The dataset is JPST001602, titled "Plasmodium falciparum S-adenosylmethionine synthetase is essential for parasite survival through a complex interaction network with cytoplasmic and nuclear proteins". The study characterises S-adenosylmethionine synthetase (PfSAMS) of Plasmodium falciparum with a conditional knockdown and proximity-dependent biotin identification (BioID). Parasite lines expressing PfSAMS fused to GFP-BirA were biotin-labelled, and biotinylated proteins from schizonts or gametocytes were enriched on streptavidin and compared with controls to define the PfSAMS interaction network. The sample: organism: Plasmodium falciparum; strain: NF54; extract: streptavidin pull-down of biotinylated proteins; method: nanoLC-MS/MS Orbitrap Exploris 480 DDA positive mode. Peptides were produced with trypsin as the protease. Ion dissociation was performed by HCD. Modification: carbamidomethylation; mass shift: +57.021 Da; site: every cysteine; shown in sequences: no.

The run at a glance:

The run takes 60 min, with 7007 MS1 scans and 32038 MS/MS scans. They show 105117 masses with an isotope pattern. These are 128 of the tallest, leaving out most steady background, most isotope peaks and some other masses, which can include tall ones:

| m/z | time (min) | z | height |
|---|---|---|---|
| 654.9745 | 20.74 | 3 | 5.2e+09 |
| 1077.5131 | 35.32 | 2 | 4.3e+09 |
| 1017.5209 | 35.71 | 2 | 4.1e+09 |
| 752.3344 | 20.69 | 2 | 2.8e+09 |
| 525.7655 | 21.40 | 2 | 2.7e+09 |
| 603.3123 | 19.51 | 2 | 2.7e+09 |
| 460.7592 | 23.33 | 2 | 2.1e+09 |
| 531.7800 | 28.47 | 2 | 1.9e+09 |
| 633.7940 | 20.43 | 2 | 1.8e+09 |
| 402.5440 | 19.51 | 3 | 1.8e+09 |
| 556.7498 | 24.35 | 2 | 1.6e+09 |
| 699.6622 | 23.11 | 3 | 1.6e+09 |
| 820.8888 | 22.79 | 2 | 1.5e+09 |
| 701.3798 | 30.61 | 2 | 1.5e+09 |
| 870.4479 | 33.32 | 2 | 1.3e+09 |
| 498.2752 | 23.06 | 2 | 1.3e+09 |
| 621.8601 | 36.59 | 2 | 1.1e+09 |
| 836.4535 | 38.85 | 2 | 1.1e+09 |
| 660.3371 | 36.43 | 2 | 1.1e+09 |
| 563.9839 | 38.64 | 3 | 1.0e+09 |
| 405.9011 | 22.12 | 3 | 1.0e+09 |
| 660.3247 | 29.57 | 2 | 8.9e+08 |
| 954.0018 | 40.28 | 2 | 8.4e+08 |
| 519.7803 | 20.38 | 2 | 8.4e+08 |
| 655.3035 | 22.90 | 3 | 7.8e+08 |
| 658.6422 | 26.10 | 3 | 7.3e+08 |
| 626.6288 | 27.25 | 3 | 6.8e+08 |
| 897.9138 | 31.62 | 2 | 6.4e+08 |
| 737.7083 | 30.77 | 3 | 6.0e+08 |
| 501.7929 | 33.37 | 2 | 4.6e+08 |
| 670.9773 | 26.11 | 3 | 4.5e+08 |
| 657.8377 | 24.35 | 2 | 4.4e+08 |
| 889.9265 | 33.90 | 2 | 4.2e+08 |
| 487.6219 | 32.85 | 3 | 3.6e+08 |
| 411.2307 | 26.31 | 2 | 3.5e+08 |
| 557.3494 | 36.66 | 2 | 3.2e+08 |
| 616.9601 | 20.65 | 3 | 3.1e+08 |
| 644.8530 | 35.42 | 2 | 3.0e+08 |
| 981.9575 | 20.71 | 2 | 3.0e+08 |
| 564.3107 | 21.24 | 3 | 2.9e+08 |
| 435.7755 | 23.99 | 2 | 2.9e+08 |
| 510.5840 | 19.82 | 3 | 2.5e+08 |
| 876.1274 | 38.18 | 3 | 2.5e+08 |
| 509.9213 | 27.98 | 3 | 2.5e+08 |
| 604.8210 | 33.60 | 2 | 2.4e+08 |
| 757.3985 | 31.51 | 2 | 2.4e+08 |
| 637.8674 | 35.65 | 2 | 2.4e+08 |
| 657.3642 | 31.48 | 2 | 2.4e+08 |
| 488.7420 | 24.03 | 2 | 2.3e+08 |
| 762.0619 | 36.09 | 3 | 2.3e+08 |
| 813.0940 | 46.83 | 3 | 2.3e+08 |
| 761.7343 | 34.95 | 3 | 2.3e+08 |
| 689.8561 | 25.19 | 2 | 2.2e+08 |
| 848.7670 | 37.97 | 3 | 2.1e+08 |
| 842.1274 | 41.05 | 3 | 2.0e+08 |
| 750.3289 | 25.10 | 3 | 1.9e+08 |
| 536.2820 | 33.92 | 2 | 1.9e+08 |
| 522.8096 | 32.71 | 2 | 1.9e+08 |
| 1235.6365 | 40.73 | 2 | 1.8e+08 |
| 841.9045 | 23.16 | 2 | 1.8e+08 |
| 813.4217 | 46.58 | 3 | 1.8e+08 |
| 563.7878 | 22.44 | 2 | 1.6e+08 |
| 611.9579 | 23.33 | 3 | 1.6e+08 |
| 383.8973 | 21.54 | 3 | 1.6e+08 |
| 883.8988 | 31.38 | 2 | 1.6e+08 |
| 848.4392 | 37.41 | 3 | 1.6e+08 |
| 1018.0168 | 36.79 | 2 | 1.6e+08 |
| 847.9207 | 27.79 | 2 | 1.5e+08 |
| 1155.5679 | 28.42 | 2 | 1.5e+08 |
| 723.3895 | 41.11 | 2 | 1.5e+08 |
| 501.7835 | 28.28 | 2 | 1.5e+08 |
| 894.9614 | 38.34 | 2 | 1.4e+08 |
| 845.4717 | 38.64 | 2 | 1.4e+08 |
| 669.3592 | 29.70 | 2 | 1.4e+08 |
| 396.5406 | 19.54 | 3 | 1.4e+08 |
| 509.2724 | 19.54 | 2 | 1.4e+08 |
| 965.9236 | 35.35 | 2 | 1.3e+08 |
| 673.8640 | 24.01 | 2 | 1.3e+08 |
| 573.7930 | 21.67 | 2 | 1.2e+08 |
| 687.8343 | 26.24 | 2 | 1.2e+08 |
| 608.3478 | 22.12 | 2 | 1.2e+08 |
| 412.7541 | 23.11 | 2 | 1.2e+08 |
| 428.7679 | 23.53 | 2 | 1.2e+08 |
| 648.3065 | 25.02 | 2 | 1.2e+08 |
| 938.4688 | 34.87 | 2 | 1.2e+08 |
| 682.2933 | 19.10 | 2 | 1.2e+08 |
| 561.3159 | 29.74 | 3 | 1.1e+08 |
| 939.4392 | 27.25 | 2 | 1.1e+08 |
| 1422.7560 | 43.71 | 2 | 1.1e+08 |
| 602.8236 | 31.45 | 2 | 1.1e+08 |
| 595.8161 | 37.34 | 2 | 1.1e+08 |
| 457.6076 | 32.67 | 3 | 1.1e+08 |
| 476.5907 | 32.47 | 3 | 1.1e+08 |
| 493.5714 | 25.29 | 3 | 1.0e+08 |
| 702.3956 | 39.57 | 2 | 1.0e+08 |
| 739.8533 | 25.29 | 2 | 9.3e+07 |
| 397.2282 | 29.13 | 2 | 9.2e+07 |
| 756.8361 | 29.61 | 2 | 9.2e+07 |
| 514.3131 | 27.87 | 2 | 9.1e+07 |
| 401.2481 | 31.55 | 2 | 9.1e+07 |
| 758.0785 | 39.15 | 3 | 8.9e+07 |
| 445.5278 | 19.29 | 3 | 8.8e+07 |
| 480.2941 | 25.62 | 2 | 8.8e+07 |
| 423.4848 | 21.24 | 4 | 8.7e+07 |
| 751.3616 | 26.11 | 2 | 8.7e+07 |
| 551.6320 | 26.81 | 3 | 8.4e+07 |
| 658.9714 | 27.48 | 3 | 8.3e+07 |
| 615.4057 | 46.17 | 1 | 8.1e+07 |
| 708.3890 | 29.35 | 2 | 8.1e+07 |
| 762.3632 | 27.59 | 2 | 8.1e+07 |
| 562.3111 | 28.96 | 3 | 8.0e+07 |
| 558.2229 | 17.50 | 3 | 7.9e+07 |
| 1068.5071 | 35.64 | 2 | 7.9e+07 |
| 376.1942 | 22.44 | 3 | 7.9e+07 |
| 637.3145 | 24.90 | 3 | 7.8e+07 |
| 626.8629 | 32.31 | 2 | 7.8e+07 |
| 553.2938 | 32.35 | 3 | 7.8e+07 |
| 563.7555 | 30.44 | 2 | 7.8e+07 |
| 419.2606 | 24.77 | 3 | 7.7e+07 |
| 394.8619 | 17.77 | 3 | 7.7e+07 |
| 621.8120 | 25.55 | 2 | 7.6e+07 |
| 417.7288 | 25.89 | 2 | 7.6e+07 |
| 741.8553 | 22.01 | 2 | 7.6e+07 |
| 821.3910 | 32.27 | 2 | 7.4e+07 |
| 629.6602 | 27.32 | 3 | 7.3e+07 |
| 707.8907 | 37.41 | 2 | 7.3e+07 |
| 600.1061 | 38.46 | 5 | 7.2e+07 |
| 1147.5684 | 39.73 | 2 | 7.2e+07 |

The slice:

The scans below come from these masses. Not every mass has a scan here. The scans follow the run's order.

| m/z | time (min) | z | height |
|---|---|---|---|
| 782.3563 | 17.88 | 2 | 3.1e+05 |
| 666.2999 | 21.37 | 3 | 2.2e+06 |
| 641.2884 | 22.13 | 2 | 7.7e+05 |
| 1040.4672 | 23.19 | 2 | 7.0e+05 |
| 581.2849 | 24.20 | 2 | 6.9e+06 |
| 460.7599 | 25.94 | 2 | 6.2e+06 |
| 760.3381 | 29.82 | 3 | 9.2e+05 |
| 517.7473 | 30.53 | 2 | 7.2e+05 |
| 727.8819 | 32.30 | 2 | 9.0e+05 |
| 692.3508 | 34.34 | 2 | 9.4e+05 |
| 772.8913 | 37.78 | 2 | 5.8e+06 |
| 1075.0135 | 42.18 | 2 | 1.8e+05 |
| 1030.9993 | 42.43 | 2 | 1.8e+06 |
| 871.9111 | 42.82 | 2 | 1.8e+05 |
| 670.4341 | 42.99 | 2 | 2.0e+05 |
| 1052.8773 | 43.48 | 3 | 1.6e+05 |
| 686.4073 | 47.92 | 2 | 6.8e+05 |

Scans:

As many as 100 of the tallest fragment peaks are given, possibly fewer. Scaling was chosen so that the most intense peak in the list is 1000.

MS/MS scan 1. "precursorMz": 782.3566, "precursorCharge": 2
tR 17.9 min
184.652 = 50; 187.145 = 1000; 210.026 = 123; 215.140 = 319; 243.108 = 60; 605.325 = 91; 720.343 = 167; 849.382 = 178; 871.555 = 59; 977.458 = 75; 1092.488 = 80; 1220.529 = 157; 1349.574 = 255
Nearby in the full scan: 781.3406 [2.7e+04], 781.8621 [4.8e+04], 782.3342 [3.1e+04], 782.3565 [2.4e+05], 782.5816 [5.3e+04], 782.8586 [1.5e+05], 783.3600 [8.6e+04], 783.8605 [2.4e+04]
Labelled peaks: 720.34 (y(6)) | 849.38 (y(7)) | 1220.53 (y(10)) | 1349.57 (y(11)) | 215.14 (b(2)) | 187.15 (a(2)) | 243.11 (internal NQ)
Assignment: TIEENQEDTDEIK
Posterior probability: 0.99

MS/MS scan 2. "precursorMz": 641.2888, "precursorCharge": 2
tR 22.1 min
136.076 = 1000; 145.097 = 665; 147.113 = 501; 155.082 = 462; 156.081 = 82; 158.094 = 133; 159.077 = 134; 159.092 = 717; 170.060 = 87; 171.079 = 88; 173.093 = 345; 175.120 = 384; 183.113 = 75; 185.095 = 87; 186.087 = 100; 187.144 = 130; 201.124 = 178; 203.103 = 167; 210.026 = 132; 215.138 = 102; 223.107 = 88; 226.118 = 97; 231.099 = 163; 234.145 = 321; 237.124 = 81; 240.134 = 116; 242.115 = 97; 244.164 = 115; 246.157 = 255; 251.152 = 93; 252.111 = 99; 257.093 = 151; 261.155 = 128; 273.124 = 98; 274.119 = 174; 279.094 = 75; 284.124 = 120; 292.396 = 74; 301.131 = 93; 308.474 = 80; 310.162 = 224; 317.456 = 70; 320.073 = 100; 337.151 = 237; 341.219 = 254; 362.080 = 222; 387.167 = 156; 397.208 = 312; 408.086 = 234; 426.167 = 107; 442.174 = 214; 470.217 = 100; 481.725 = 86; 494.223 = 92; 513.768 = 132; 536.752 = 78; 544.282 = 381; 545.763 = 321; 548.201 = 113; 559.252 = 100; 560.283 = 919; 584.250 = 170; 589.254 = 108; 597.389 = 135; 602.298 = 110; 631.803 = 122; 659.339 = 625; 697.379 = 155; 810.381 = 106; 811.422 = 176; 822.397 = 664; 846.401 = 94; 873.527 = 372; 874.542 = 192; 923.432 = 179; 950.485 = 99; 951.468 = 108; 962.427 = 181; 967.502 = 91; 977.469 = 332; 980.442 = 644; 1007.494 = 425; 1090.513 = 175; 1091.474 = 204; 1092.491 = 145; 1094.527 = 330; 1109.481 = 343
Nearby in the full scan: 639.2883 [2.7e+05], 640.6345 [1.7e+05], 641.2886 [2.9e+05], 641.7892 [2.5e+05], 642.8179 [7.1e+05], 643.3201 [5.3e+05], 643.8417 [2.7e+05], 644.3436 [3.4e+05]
Labelled peaks: 147.11 (y(1)) | 234.15 (y(2)) | 397.21 (y(3)) | 544.28 (y(4)) | 923.43 (y(7)) | 980.44 (y(8)) | 1109.48 (y(9)) | 173.09 (b(2)) | 962.43 (y(8)-H2O) | 481.73 (y(8)-H2O(2+)) | 1091.47 (y(9)-H2O) | 155.08 (b(2)-H2O) | 284.12 (b(3)-H2O) | 145.10 (a(2)) | 426.17 (internal YDF) | 136.08 (immonium Y)
Assignment: ATEGTYDFYSK
Posterior probability: 0.99

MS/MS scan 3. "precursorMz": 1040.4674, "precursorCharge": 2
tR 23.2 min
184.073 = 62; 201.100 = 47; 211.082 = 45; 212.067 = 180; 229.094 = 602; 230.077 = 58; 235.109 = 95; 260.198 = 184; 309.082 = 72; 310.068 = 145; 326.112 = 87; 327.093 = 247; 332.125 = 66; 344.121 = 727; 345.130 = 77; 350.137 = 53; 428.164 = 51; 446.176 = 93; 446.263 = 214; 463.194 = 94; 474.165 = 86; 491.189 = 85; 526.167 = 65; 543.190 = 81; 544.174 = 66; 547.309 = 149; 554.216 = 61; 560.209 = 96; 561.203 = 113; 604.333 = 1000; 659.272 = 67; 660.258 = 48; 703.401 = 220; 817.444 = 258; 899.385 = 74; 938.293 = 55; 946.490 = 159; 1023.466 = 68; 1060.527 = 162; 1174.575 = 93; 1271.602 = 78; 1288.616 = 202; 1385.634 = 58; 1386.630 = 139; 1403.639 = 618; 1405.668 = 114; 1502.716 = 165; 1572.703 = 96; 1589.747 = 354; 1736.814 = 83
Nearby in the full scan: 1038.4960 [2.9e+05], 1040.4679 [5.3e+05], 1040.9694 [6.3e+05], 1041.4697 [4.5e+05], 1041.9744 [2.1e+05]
Labelled peaks: 260.20 (y(2)) | 446.26 (y(4)) | 547.31 (y(5)) | 604.33 (y(6)) | 703.40 (y(7)) | 817.44 (y(8)) | 946.49 (y(9)) | 1060.53 (y(10)) | 1174.58 (y(11)) | 1288.62 (y(12)) | 1403.64 (y(13)) | 1502.72 (y(14)) | 1589.75 (y(15)) | 1736.81 (y(16)) | 229.09 (b(2)) | 344.12 (b(3)) | 491.19 (b(4)) | 1271.60 (y(12)-NH3) | 1385.63 (y(13)-H2O) | 1386.63 (y(13)-NH3) | 211.08 (b(2)-H2O) | 212.07 (b(2)-NH3) | 326.11 (b(3)-H2O) | 327.09 (b(3)-NH3) | 474.17 (b(4)-NH3) | 560.21 (b(5)-H2O) | 660.26 (b(6)-NH3) | 201.10 (a(2)) | 463.19 (a(4)) | 230.08 (internal ND) | 235.11 (internal FS) | 332.13 (internal DFS-H2O) | 350.14 (internal DFS)
Assignment: NNDFSVDNNNENVGTGEIK
Posterior probability: 0.99

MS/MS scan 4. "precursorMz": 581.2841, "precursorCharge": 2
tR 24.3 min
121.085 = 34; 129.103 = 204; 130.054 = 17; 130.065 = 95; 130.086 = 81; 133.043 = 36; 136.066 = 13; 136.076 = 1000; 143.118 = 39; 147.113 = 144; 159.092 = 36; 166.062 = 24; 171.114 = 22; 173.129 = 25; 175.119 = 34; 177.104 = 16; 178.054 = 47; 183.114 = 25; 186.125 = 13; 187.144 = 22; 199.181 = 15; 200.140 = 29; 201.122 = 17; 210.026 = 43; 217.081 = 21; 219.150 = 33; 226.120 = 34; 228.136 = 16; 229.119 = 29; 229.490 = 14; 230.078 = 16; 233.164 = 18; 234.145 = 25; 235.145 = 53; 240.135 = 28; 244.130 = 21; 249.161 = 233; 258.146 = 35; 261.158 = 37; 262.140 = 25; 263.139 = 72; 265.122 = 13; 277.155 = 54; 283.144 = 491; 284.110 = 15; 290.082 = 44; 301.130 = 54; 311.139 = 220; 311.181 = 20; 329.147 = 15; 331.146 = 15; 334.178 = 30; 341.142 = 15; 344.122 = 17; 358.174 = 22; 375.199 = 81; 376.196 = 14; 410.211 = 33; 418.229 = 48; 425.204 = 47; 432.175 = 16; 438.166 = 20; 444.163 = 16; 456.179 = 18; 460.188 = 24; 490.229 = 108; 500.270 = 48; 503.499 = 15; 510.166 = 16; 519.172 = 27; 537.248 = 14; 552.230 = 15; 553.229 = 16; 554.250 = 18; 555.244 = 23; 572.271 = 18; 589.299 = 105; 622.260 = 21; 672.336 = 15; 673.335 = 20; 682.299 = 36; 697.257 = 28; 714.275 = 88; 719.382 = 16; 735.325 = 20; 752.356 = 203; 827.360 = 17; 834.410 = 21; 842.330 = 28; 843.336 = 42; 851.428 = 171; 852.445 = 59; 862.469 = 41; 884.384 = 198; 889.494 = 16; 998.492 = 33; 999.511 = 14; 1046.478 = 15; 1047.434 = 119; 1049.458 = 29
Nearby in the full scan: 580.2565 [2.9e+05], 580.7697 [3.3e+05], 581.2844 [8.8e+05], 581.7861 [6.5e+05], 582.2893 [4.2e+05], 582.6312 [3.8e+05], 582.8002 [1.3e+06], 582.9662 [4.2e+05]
Labelled peaks: 147.11 (y(1)) | 261.16 (y(2)) | 375.20 (y(3)) | 490.23 (y(4)) | 589.30 (y(5)) | 752.36 (y(6)) | 851.43 (y(7)) | 998.49 (y(8)) | 311.14 (b(2)) | 410.21 (b(3)) | 672.34 (b(5)) | 129.10 (y(1)-H2O) | 130.09 (y(1)-NH3) | 244.13 (y(2)-NH3) | 358.17 (y(3)-NH3) | 735.33 (y(6)-NH3) | 834.41 (y(7)-NH3) | 884.38 (b(7)-NH3) | 283.14 (a(2)) | 572.27 (prec-H2O(2+)) | 230.08 (internal DN) | 235.15 (internal VY-CO) | 263.14 (internal VY) | 329.15 (internal VDN) | 344.12 (internal DNN) | 136.08 (immonium Y)
Assignment: YFVYVDNNK
Posterior probability: 0.99
Further peaks fit a co-eluting peptide: LYGICEYDK, charge 2, m/z 580.77; its peaks: 262.14 (y(2)) | 277.16 (b(2)) | 334.18 (b(3)) | 425.20 (y(3)) | 554.25 (y(4)) | 714.28 (y(5)) | 827.36 (y(6))

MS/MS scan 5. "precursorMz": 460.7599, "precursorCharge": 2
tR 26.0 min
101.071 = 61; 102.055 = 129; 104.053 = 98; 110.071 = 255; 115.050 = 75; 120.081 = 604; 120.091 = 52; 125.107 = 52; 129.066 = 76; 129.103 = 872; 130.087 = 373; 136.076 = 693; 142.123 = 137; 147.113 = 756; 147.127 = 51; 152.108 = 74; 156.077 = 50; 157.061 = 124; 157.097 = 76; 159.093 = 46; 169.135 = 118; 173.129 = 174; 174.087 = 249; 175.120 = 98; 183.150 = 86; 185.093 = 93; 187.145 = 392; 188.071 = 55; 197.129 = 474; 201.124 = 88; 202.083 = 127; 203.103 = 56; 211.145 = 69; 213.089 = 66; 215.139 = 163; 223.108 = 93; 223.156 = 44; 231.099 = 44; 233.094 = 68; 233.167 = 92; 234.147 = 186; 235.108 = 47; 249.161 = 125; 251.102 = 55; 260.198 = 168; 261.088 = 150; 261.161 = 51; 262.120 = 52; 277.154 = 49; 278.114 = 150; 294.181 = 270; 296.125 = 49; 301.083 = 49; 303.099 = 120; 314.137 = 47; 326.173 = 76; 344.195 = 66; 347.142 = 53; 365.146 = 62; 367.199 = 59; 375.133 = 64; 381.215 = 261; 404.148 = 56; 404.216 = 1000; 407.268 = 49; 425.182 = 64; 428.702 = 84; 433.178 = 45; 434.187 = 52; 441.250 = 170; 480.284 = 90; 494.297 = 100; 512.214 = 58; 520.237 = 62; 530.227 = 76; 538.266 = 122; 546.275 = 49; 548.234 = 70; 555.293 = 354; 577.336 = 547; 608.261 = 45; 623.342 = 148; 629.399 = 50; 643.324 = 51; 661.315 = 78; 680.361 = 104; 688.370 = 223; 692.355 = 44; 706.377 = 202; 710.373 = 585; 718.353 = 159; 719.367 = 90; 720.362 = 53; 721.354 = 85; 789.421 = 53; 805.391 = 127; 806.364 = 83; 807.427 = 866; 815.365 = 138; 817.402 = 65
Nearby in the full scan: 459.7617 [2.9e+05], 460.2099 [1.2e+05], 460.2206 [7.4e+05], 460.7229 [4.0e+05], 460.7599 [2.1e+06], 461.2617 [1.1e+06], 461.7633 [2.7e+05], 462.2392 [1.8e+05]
Labelled peaks: 147.11 (y(1)) | 260.20 (y(2)) | 407.27 (y(3)) | 494.30 (y(4)) | 623.34 (y(5)) | 710.37 (y(6)) | 807.43 (y(7)) | 404.22 (y(7)(2+)) | 211.15 (b(2)) | 661.32 (b(6)) | 129.10 (y(1)-H2O) | 130.09 (y(1)-NH3) | 692.36 (y(6)-H2O) | 789.42 (y(7)-H2O) | 183.15 (a(2)) | 296.13 (internal PSE-H2O) | 314.14 (internal PSE) | 548.23 (internal PSESF) | 102.06 (immonium E) | 120.08 (immonium F)
Assignment: IPSESFLK
Posterior probability: 0.99
Further peaks fit a co-eluting peptide: NSYNFFK, charge 2, m/z 460.22; its peaks: 202.08 (b(2)) | 294.18 (y(2)) | 365.15 (b(3)) | 441.25 (y(3)) | 555.29 (y(4)) | 718.35 (y(5)) | 805.39 (y(6))

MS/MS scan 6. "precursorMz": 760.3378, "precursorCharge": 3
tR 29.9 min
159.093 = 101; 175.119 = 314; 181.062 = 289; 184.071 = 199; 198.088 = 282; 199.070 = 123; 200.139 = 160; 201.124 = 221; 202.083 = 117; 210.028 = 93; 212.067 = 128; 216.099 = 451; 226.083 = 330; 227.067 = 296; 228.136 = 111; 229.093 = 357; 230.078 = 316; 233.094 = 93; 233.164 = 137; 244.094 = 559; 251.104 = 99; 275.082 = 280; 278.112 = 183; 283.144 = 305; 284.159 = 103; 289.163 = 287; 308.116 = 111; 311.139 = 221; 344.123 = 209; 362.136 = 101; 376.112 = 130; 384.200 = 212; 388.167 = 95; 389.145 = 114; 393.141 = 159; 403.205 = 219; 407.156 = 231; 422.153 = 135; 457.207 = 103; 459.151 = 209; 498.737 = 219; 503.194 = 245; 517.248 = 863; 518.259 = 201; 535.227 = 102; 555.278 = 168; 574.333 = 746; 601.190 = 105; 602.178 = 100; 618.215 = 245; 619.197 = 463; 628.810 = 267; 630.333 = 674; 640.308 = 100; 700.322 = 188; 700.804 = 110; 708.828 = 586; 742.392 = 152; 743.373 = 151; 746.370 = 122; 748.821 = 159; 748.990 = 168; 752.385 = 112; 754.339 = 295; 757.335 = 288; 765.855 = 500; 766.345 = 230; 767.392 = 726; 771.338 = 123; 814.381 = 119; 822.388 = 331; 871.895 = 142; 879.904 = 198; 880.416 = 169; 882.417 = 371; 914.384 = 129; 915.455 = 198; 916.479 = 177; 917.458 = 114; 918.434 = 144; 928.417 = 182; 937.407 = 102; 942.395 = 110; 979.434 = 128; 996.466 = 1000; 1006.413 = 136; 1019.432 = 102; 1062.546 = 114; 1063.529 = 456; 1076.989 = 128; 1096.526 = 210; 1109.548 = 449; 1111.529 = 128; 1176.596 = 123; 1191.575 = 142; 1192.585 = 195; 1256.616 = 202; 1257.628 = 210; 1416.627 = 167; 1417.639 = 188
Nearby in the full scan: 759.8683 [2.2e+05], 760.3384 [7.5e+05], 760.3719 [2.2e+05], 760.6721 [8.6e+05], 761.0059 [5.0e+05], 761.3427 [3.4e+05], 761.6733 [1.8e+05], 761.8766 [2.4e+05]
Labelled peaks: 175.12 (y(1)) | 289.16 (y(2)) | 403.21 (y(3)) | 517.25 (y(4)) | 630.33 (y(5)) | 767.39 (y(6)) | 384.20 (y(6)(2+)) | 882.42 (y(7)) | 996.47 (y(8)) | 498.74 (y(8)(2+)) | 1109.55 (y(9)) | 555.28 (y(9)(2+)) | 1256.62 (y(10)) | 628.81 (y(10)(2+)) | 708.83 (y(11)(2+)) | 765.86 (y(12)(2+)) | 822.39 (y(13)(2+)) | 879.90 (y(14)(2+)) | 244.09 (b(2)) | 407.16 (b(3)) | 979.43 (y(8)-NH3) | 757.34 (y(12)-NH3(2+)) | 928.42 (y(15)-NH3(2+)) | 226.08 (b(2)-H2O) | 227.07 (b(2)-NH3) | 389.15 (b(3)-H2O) | 503.19 (b(4)-H2O) | 618.22 (b(5)-H2O) | 619.20 (b(5)-NH3) | 216.10 (a(2)) | 754.34 (prec-H2O(3+)) | 200.14 (internal LN-CO) | 202.08 (internal ND-CO) | 228.14 (internal LN) | 229.09 (internal NN) | 230.08 (internal ND) | 275.08 (internal NC) | 278.11 (internal YN) | 388.17 (internal LNC) | 393.14 (internal DYN) | 422.15 (internal NCF) | 457.21 (internal NDLN) | 1257.63 (y(10)+i)
Assignment: QDYNDLNCFINDHINNNR
Posterior probability: 0.99

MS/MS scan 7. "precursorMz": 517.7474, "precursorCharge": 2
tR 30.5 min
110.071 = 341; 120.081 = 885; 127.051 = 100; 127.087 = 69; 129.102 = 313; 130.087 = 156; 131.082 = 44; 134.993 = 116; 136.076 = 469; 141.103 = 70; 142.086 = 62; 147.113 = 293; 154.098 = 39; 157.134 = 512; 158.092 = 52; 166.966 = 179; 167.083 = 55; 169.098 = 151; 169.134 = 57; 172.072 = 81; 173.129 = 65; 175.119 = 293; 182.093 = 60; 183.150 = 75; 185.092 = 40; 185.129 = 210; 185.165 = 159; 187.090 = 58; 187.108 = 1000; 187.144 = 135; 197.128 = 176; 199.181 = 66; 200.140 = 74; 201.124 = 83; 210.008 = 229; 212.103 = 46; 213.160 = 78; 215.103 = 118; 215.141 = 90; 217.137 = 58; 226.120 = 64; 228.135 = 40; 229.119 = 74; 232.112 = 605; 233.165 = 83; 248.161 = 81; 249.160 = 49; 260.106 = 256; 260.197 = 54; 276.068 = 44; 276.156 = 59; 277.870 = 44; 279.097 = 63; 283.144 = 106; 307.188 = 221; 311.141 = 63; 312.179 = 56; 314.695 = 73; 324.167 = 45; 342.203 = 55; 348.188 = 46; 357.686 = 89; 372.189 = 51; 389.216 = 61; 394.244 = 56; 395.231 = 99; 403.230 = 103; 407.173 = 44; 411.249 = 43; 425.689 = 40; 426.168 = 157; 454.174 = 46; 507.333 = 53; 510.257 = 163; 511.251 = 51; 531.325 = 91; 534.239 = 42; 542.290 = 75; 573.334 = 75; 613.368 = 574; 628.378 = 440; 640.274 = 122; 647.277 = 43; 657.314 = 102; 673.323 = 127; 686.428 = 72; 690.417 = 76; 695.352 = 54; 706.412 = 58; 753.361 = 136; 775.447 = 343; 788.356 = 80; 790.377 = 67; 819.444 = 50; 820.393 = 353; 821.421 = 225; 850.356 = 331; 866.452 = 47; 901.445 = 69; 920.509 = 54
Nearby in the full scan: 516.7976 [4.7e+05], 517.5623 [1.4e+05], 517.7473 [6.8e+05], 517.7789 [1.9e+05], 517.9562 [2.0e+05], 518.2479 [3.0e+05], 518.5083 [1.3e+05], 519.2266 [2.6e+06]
Labelled peaks: 147.11 (y(1)) | 248.16 (y(2)) | 395.23 (y(3)) | 510.26 (y(4)) | 673.32 (y(5)) | 820.39 (y(6)) | 215.10 (b(2)) | 129.10 (y(1)-H2O) | 130.09 (y(1)-NH3) | 901.45 (y(7)-H2O) | 187.11 (a(2)) | 426.17 (internal FYD) | 120.08 (immonium F) | 136.08 (immonium Y)
Assignment: DVFYDFTK
Posterior probability: 0.99
Further peaks fit a co-eluting peptide: SVHSNDIIIALAGNK, charge 3, m/z 517.96; its peaks: 324.17 (b(3)) | 389.22 (y(4)) | 573.33 (y(6)) | 640.27 (b(6)) | 753.36 (b(7))

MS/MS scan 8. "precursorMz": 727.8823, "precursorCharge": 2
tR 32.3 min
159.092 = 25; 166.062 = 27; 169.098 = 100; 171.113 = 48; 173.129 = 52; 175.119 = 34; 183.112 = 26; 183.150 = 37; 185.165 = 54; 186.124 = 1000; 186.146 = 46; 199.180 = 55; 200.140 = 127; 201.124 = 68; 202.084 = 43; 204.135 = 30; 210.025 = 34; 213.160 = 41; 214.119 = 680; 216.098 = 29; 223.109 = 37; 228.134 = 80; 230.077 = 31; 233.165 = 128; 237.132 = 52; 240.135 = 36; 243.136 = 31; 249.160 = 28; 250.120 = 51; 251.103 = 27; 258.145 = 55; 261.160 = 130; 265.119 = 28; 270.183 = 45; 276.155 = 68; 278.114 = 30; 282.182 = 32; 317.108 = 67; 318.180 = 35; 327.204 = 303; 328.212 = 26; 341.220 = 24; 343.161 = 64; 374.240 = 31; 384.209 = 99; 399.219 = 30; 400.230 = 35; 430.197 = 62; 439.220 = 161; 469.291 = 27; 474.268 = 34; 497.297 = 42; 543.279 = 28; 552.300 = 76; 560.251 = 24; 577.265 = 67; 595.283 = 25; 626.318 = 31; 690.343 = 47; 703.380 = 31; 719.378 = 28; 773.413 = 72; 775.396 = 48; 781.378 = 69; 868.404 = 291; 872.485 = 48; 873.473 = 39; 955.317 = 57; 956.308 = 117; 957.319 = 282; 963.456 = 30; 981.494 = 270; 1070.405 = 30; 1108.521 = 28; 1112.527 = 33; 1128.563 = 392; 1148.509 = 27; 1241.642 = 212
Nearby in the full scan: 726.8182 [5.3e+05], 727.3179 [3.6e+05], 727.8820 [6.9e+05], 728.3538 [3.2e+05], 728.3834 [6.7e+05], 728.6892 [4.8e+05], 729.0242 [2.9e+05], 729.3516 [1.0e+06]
Labelled peaks: 276.16 (y(2)) | 439.22 (y(3)) | 552.30 (y(4)) | 781.38 (y(6)) | 868.40 (y(7)) | 981.49 (y(8)) | 1128.56 (y(9)) | 1241.64 (y(10)) | 214.12 (b(2)) | 327.20 (b(3)) | 474.27 (b(4)) | 258.15 (y(2)-H2O) | 186.12 (a(2)) | 173.13 (internal IS-CO) | 183.11 (internal IS-H2O) | 185.17 (internal VI-CO) | 201.12 (internal IS) | 202.08 (internal SN) | 213.16 (internal VI) | 230.08 (internal ND) | 233.17 (internal IF-CO) | 261.16 (internal IF) | 317.11 (internal SND) | 343.16 (internal NDI) | 430.20 (internal ISND)
Assignment: NVIFISNDIYEK
Posterior probability: 0.99

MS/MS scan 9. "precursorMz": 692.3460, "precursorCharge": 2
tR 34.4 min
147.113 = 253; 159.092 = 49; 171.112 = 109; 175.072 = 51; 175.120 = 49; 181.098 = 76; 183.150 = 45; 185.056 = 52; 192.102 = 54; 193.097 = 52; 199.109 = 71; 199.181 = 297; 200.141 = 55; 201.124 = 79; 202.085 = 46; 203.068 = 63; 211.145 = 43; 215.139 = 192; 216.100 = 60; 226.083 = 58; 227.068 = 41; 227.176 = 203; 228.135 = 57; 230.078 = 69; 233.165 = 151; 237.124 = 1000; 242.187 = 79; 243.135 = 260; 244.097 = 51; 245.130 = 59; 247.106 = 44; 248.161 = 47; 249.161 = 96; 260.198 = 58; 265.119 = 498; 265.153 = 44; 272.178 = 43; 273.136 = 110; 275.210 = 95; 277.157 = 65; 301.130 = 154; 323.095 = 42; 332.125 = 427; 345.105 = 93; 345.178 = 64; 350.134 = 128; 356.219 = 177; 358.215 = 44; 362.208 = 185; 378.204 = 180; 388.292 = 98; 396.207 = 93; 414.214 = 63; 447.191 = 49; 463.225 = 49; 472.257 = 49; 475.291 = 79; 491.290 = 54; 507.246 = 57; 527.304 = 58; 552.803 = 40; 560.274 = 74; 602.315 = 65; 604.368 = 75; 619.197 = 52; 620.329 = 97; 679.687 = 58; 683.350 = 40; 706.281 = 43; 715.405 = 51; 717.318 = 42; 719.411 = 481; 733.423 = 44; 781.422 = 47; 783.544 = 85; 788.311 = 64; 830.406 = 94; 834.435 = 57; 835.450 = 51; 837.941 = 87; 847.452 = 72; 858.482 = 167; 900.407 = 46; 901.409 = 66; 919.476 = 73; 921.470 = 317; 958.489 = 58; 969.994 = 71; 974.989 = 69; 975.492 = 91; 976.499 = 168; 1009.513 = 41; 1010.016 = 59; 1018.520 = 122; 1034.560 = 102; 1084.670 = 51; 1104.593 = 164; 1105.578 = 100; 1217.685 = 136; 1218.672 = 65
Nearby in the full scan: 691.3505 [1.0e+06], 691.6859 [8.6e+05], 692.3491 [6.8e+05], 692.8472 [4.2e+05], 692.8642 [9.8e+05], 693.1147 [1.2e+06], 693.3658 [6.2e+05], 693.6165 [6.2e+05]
Labelled peaks: 147.11 (y(1)) | 248.16 (y(2)) | 362.21 (y(3)) | 475.29 (y(4)) | 719.41 (y(6)) | 834.44 (y(7)) | 921.47 (y(8)) | 1034.56 (y(9)) | 203.07 (b(2)) | 350.13 (b(3)) | 463.23 (b(4)) | 345.18 (y(3)-NH3) | 185.06 (b(2)-H2O) | 332.13 (b(3)-H2O) | 175.07 (a(2)) | 683.35 (prec-H2O(2+)) | 358.22 (internal PFI) | 447.19 (internal SDPF) | 472.26 (internal PFIN)
Assignment: DSFISDPFINTK
Posterior probability: 0.99
Further peaks fit a co-eluting peptide: TYILELPTYNDDIIKENETDLKK, charge 4, m/z 692.87; its peaks: 265.12 (b(2)) | 275.21 (y(2)) | 378.20 (b(3)) | 388.29 (y(3)) | 491.29 (b(4)) | 604.37 (y(5)) | 620.33 (b(5)) | 847.45 (y(7)) | 976.50 (y(8)) | 1104.59 (y(9)) | 1217.69 (y(10))

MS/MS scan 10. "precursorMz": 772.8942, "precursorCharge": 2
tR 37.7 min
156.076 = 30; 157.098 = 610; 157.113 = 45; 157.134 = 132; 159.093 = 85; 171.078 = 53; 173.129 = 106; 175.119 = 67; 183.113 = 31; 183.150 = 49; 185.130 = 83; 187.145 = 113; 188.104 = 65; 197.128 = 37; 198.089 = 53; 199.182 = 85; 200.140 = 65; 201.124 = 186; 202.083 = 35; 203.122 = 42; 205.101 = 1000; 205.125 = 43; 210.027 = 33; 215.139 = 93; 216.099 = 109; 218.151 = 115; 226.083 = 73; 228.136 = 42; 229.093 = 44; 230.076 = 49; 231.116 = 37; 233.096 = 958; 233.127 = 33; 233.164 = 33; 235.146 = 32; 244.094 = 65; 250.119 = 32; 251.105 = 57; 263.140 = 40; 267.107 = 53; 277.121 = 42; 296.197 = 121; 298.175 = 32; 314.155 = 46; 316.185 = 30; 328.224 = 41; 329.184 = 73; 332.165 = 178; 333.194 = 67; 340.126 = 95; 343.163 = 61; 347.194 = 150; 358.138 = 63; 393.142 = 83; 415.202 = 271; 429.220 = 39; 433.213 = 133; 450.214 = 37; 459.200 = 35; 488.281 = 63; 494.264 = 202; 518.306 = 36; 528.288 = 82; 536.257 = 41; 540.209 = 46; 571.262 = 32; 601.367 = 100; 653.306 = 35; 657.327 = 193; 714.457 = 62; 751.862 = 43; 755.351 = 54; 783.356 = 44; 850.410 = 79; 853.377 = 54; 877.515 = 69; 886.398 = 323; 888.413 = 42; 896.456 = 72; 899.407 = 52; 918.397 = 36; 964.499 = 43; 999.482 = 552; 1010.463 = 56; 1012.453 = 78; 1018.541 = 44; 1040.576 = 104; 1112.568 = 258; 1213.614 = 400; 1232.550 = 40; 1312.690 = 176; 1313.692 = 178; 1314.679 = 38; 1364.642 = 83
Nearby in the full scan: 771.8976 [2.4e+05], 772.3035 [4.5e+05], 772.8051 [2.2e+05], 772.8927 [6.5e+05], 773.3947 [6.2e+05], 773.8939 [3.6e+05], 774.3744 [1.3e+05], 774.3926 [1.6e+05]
Labelled peaks: 218.15 (y(2)) | 347.19 (y(3)) | 494.26 (y(4)) | 657.33 (y(5)) | 886.40 (y(7)) | 999.48 (y(8)) | 1112.57 (y(9)) | 1213.61 (y(10)) | 1312.69 (y(11)) | 233.10 (b(2)) | 332.17 (b(3)) | 433.21 (b(4)) | 200.14 (y(2)-H2O) | 201.12 (y(2)-NH3) | 329.18 (y(3)-H2O) | 314.16 (b(3)-H2O) | 415.20 (b(4)-H2O) | 528.29 (b(5)-H2O) | 205.10 (a(2)) | 187.15 (internal TI-CO) | 197.13 (internal TI-H2O) | 202.08 (internal ND-CO) | 203.12 (internal MV-CO) | 215.14 (internal TI) | 228.14 (internal IN) | 230.08 (internal ND) | 231.12 (internal MV) | 277.12 (internal FE) | 328.22 (internal TII) | 343.16 (internal IND) | 393.14 (internal NDY) | 540.21 (internal NDYF) | 1313.69 (y(11)+i)
Assignment: TMVTIINDYFEAK
Posterior probability: 0.90

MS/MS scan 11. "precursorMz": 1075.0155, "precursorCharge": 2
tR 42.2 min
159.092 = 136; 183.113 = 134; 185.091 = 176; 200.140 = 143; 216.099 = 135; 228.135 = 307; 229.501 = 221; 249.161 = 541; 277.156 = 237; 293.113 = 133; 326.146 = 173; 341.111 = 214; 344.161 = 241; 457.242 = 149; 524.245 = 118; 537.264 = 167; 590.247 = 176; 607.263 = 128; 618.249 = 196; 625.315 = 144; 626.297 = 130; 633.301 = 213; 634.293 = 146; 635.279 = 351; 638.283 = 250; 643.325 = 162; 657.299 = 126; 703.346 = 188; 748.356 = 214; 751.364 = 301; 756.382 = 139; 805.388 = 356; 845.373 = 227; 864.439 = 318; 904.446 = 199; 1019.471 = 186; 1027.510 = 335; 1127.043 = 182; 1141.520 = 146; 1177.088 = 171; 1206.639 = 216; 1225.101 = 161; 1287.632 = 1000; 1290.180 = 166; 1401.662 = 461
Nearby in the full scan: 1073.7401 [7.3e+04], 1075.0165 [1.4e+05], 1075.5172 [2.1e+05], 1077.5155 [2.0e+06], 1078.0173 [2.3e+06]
Labelled peaks: 524.25 (y(4)) | 638.28 (y(5)) | 751.36 (y(6)) | 864.44 (y(7)) | 1027.51 (y(8)) | 1287.63 (y(10)) | 1401.66 (y(11)) | 277.16 (b(2)) | 635.28 (b(5)) | 748.36 (b(6)) | 618.25 (b(5)-NH3) | 845.37 (b(7)-NH3) | 249.16 (a(2)) | 200.14 (internal NI-CO) | 228.14 (internal NI) | 293.11 (internal YE)
Assignment: LYEDNINPYYLLNDFDK
Posterior probability: 0.99

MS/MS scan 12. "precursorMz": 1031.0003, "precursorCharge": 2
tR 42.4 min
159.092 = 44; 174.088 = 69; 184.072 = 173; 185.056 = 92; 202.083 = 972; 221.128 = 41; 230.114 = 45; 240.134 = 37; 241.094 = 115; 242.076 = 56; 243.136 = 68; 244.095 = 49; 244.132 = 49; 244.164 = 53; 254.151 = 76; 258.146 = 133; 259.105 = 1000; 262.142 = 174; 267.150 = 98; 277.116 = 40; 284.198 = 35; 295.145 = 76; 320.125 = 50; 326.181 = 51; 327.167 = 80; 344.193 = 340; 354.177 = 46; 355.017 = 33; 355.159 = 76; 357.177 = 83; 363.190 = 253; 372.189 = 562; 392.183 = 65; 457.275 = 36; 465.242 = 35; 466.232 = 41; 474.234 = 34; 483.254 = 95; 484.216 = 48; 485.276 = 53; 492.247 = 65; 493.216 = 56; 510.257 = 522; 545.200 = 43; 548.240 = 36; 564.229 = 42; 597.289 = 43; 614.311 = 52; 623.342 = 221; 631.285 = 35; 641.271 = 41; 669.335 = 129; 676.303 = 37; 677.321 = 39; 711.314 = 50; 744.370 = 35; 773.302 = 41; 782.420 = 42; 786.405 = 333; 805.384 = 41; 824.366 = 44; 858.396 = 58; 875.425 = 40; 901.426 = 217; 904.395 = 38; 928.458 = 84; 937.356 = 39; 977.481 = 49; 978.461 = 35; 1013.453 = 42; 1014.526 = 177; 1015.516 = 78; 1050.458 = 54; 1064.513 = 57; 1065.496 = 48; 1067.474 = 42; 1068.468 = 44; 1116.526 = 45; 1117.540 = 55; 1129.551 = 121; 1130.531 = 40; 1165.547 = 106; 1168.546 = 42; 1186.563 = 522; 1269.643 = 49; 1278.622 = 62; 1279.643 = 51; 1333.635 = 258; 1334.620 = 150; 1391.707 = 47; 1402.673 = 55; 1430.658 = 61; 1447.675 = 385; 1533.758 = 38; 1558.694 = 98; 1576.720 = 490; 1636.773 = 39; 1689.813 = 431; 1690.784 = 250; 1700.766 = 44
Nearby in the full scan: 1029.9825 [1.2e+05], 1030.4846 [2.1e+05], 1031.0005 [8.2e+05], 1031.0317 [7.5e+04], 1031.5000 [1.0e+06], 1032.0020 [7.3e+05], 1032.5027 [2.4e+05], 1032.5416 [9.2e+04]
Labelled peaks: 262.14 (y(2)) | 363.19 (y(3)) | 510.26 (y(4)) | 623.34 (y(5)) | 786.41 (y(6)) | 901.43 (y(7)) | 1014.53 (y(8)) | 1129.55 (y(9)) | 1186.56 (y(10)) | 1333.64 (y(11)) | 1447.68 (y(12)) | 1576.72 (y(13)) | 1689.81 (y(14)) | 202.08 (b(2)) | 259.11 (b(3)) | 372.19 (b(4)) | 485.28 (b(5)) | 614.31 (b(6)) | 875.43 (b(8)) | 244.13 (y(2)-H2O) | 492.25 (y(4)-H2O) | 1168.55 (y(10)-H2O) | 1430.66 (y(12)-NH3) | 1558.69 (y(13)-H2O) | 184.07 (b(2)-H2O) | 185.06 (b(2)-NH3) | 241.09 (b(3)-H2O) | 242.08 (b(3)-NH3) | 354.18 (b(4)-H2O) | 355.16 (b(4)-NH3) | 597.29 (b(6)-NH3) | 858.40 (b(8)-NH3) | 174.09 (a(2)) | 344.19 (a(4)) | 457.28 (a(5)) | 240.13 (internal SGI-H2O) | 243.14 (internal IE) | 244.10 (internal EN) | 258.15 (internal SGI) | 284.20 (internal GII) | 320.13 (internal FGD) | 357.18 (internal IEN) | 392.18 (internal IDY)
Assignment: NSGIIENFGDIDYIFTDK
Posterior probability: 0.99

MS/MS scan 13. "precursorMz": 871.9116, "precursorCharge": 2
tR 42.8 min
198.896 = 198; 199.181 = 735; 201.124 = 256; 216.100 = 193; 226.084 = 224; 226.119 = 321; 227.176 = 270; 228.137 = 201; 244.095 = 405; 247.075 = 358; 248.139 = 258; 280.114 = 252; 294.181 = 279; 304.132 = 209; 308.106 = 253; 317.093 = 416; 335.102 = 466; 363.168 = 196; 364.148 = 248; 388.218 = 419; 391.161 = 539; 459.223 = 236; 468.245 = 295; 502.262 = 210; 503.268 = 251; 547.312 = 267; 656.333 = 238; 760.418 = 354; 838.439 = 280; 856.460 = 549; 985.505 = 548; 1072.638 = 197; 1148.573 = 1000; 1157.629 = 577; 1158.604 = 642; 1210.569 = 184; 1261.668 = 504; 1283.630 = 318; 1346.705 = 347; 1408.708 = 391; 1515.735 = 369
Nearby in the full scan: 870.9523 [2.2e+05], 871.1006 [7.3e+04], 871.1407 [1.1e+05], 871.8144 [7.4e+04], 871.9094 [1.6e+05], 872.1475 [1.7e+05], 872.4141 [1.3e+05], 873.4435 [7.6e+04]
Labelled peaks: 294.18 (y(2)) | 656.33 (y(5)) | 856.46 (y(7)) | 985.51 (y(8)) | 1148.57 (y(9)) | 1261.67 (y(10)) | 1408.71 (y(11)) | 335.10 (b(3)) | 838.44 (y(7)-H2O) | 317.09 (b(3)-H2O) | 363.17 (internal NTF)
Assignment: SSCFLYESLNTFFK
Posterior probability: 0.99

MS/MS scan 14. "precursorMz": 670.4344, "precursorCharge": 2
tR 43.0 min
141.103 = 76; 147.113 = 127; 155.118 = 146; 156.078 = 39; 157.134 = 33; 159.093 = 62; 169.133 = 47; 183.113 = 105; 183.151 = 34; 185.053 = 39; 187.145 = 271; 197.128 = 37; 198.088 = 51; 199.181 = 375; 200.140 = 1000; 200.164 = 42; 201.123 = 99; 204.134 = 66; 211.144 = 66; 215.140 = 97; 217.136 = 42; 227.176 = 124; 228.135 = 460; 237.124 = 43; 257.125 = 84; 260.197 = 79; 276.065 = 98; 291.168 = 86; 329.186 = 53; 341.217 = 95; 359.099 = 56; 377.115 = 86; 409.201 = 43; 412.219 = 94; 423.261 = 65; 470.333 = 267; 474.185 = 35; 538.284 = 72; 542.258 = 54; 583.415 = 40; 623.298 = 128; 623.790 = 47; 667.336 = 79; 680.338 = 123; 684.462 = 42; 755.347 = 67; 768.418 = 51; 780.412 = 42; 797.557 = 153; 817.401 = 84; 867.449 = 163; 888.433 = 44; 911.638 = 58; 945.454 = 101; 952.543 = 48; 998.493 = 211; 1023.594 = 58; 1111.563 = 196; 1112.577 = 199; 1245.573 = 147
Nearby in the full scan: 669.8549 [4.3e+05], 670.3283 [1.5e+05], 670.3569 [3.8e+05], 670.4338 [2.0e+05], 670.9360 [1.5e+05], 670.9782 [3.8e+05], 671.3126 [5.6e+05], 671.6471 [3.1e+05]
Labelled peaks: 147.11 (y(1)) | 260.20 (y(2)) | 470.33 (y(4)) | 583.42 (y(5)) | 684.46 (y(6)) | 797.56 (y(7)) | 215.14 (b(2)) | 329.19 (b(3)) | 197.13 (b(2)-H2O) | 412.22 (b(4)-H2O) | 187.15 (a(2))
Assignment: TLNTILTIPLIK
Posterior probability: 0.99
Further peaks fit a co-eluting peptide: IICDTYGGWGAHGGGAFSGK, charge 3, m/z 670.98; its peaks: 204.13 (y(2)) | 227.18 (b(2)) | 291.17 (y(3)) | 680.34 (y(8)) | 817.40 (y(9)) | 888.43 (y(10)) | 945.45 (y(11)) | 1245.57 (y(14))

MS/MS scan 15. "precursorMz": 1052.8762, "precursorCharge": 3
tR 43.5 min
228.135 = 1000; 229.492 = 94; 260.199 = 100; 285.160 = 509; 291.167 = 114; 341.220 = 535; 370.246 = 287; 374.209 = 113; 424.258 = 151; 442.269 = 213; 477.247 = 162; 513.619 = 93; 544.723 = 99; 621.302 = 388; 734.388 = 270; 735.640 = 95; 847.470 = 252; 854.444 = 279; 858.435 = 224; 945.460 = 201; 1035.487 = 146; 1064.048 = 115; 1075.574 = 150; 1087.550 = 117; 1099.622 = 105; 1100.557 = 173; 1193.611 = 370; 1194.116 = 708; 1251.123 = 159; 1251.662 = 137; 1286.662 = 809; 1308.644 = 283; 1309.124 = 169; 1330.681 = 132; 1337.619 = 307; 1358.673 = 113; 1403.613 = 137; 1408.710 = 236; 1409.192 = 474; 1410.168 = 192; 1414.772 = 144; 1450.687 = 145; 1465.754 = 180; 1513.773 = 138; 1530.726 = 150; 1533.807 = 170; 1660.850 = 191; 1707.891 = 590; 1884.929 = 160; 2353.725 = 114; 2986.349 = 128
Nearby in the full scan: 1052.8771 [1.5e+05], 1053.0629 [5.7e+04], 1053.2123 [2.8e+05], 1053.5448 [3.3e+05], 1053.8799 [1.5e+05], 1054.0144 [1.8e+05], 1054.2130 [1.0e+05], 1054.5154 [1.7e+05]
Labelled peaks: 291.17 (y(3)) | 477.25 (y(4)) | 621.30 (y(6)) | 734.39 (y(7)) | 847.47 (y(8)) | 1075.57 (y(10)) | 1286.66 (y(12)) | 1513.77 (y(14)) | 1660.85 (y(15)) | 1884.93 (y(17)) | 1193.61 (y(21)(2+)) | 1251.12 (y(22)(2+)) | 1308.64 (y(23)(2+)) | 1408.71 (y(25)(2+)) | 228.14 (b(2)) | 341.22 (b(3)) | 442.27 (b(4)) | 945.46 (y(9)-NH3) | 424.26 (b(4)-H2O) | 374.21 (internal PYI) | 1194.12 (y(21)(2+)+i)
Assignment: NLITVDDPYIQSHFVQPNLDILGSWGSK
Posterior probability: 0.99

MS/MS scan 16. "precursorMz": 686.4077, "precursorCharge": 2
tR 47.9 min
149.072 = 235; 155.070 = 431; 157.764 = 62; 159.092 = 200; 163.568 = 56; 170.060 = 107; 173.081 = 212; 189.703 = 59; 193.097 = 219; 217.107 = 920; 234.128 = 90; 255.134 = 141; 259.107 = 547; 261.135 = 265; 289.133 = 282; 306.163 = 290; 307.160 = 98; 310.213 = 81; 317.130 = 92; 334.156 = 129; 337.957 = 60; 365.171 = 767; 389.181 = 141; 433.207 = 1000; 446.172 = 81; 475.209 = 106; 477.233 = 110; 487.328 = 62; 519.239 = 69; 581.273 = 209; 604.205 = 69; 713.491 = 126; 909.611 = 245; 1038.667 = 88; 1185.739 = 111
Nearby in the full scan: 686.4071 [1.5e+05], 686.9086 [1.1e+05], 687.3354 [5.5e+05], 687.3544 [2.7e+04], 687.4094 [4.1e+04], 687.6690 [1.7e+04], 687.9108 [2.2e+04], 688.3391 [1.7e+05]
Labelled peaks: 487.33 (y(4)) | 713.49 (y(6)) | 909.61 (y(8)) | 1038.67 (y(9)) | 1185.74 (y(10)) | 334.16 (b(2)) | 306.16 (a(2)) | 159.09 (immonium W)
Assignment: WFEPVLLNLLK
Posterior probability: 0.99

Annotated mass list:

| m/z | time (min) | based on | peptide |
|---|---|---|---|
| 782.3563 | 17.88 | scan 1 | TIEENQEDTDEIK |
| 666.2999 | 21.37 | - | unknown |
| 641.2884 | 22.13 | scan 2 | ATEGTYDFYSK |
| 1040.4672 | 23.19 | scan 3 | NNDFSVDNNNENVGTGEIK |
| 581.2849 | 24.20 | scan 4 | YFVYVDNNK |
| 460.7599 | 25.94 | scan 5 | IPSESFLK |
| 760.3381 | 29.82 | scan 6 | QDYNDLNCFINDHINNNR |
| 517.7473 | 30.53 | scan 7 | DVFYDFTK |
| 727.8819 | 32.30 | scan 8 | NVIFISNDIYEK |
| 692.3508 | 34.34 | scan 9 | DSFISDPFINTK |
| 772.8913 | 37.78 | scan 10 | TMVTIINDYFEAK |
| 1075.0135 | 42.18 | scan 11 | LYEDNINPYYLLNDFDK |
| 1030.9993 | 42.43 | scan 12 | NSGIIENFGDIDYIFTDK |
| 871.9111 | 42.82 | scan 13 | SSCFLYESLNTFFK |
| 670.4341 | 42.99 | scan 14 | TLNTILTIPLIK |
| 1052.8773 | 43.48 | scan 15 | NLITVDDPYIQSHFVQPNLDILGSWGSK |
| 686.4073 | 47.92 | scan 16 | WFEPVLLNLLK |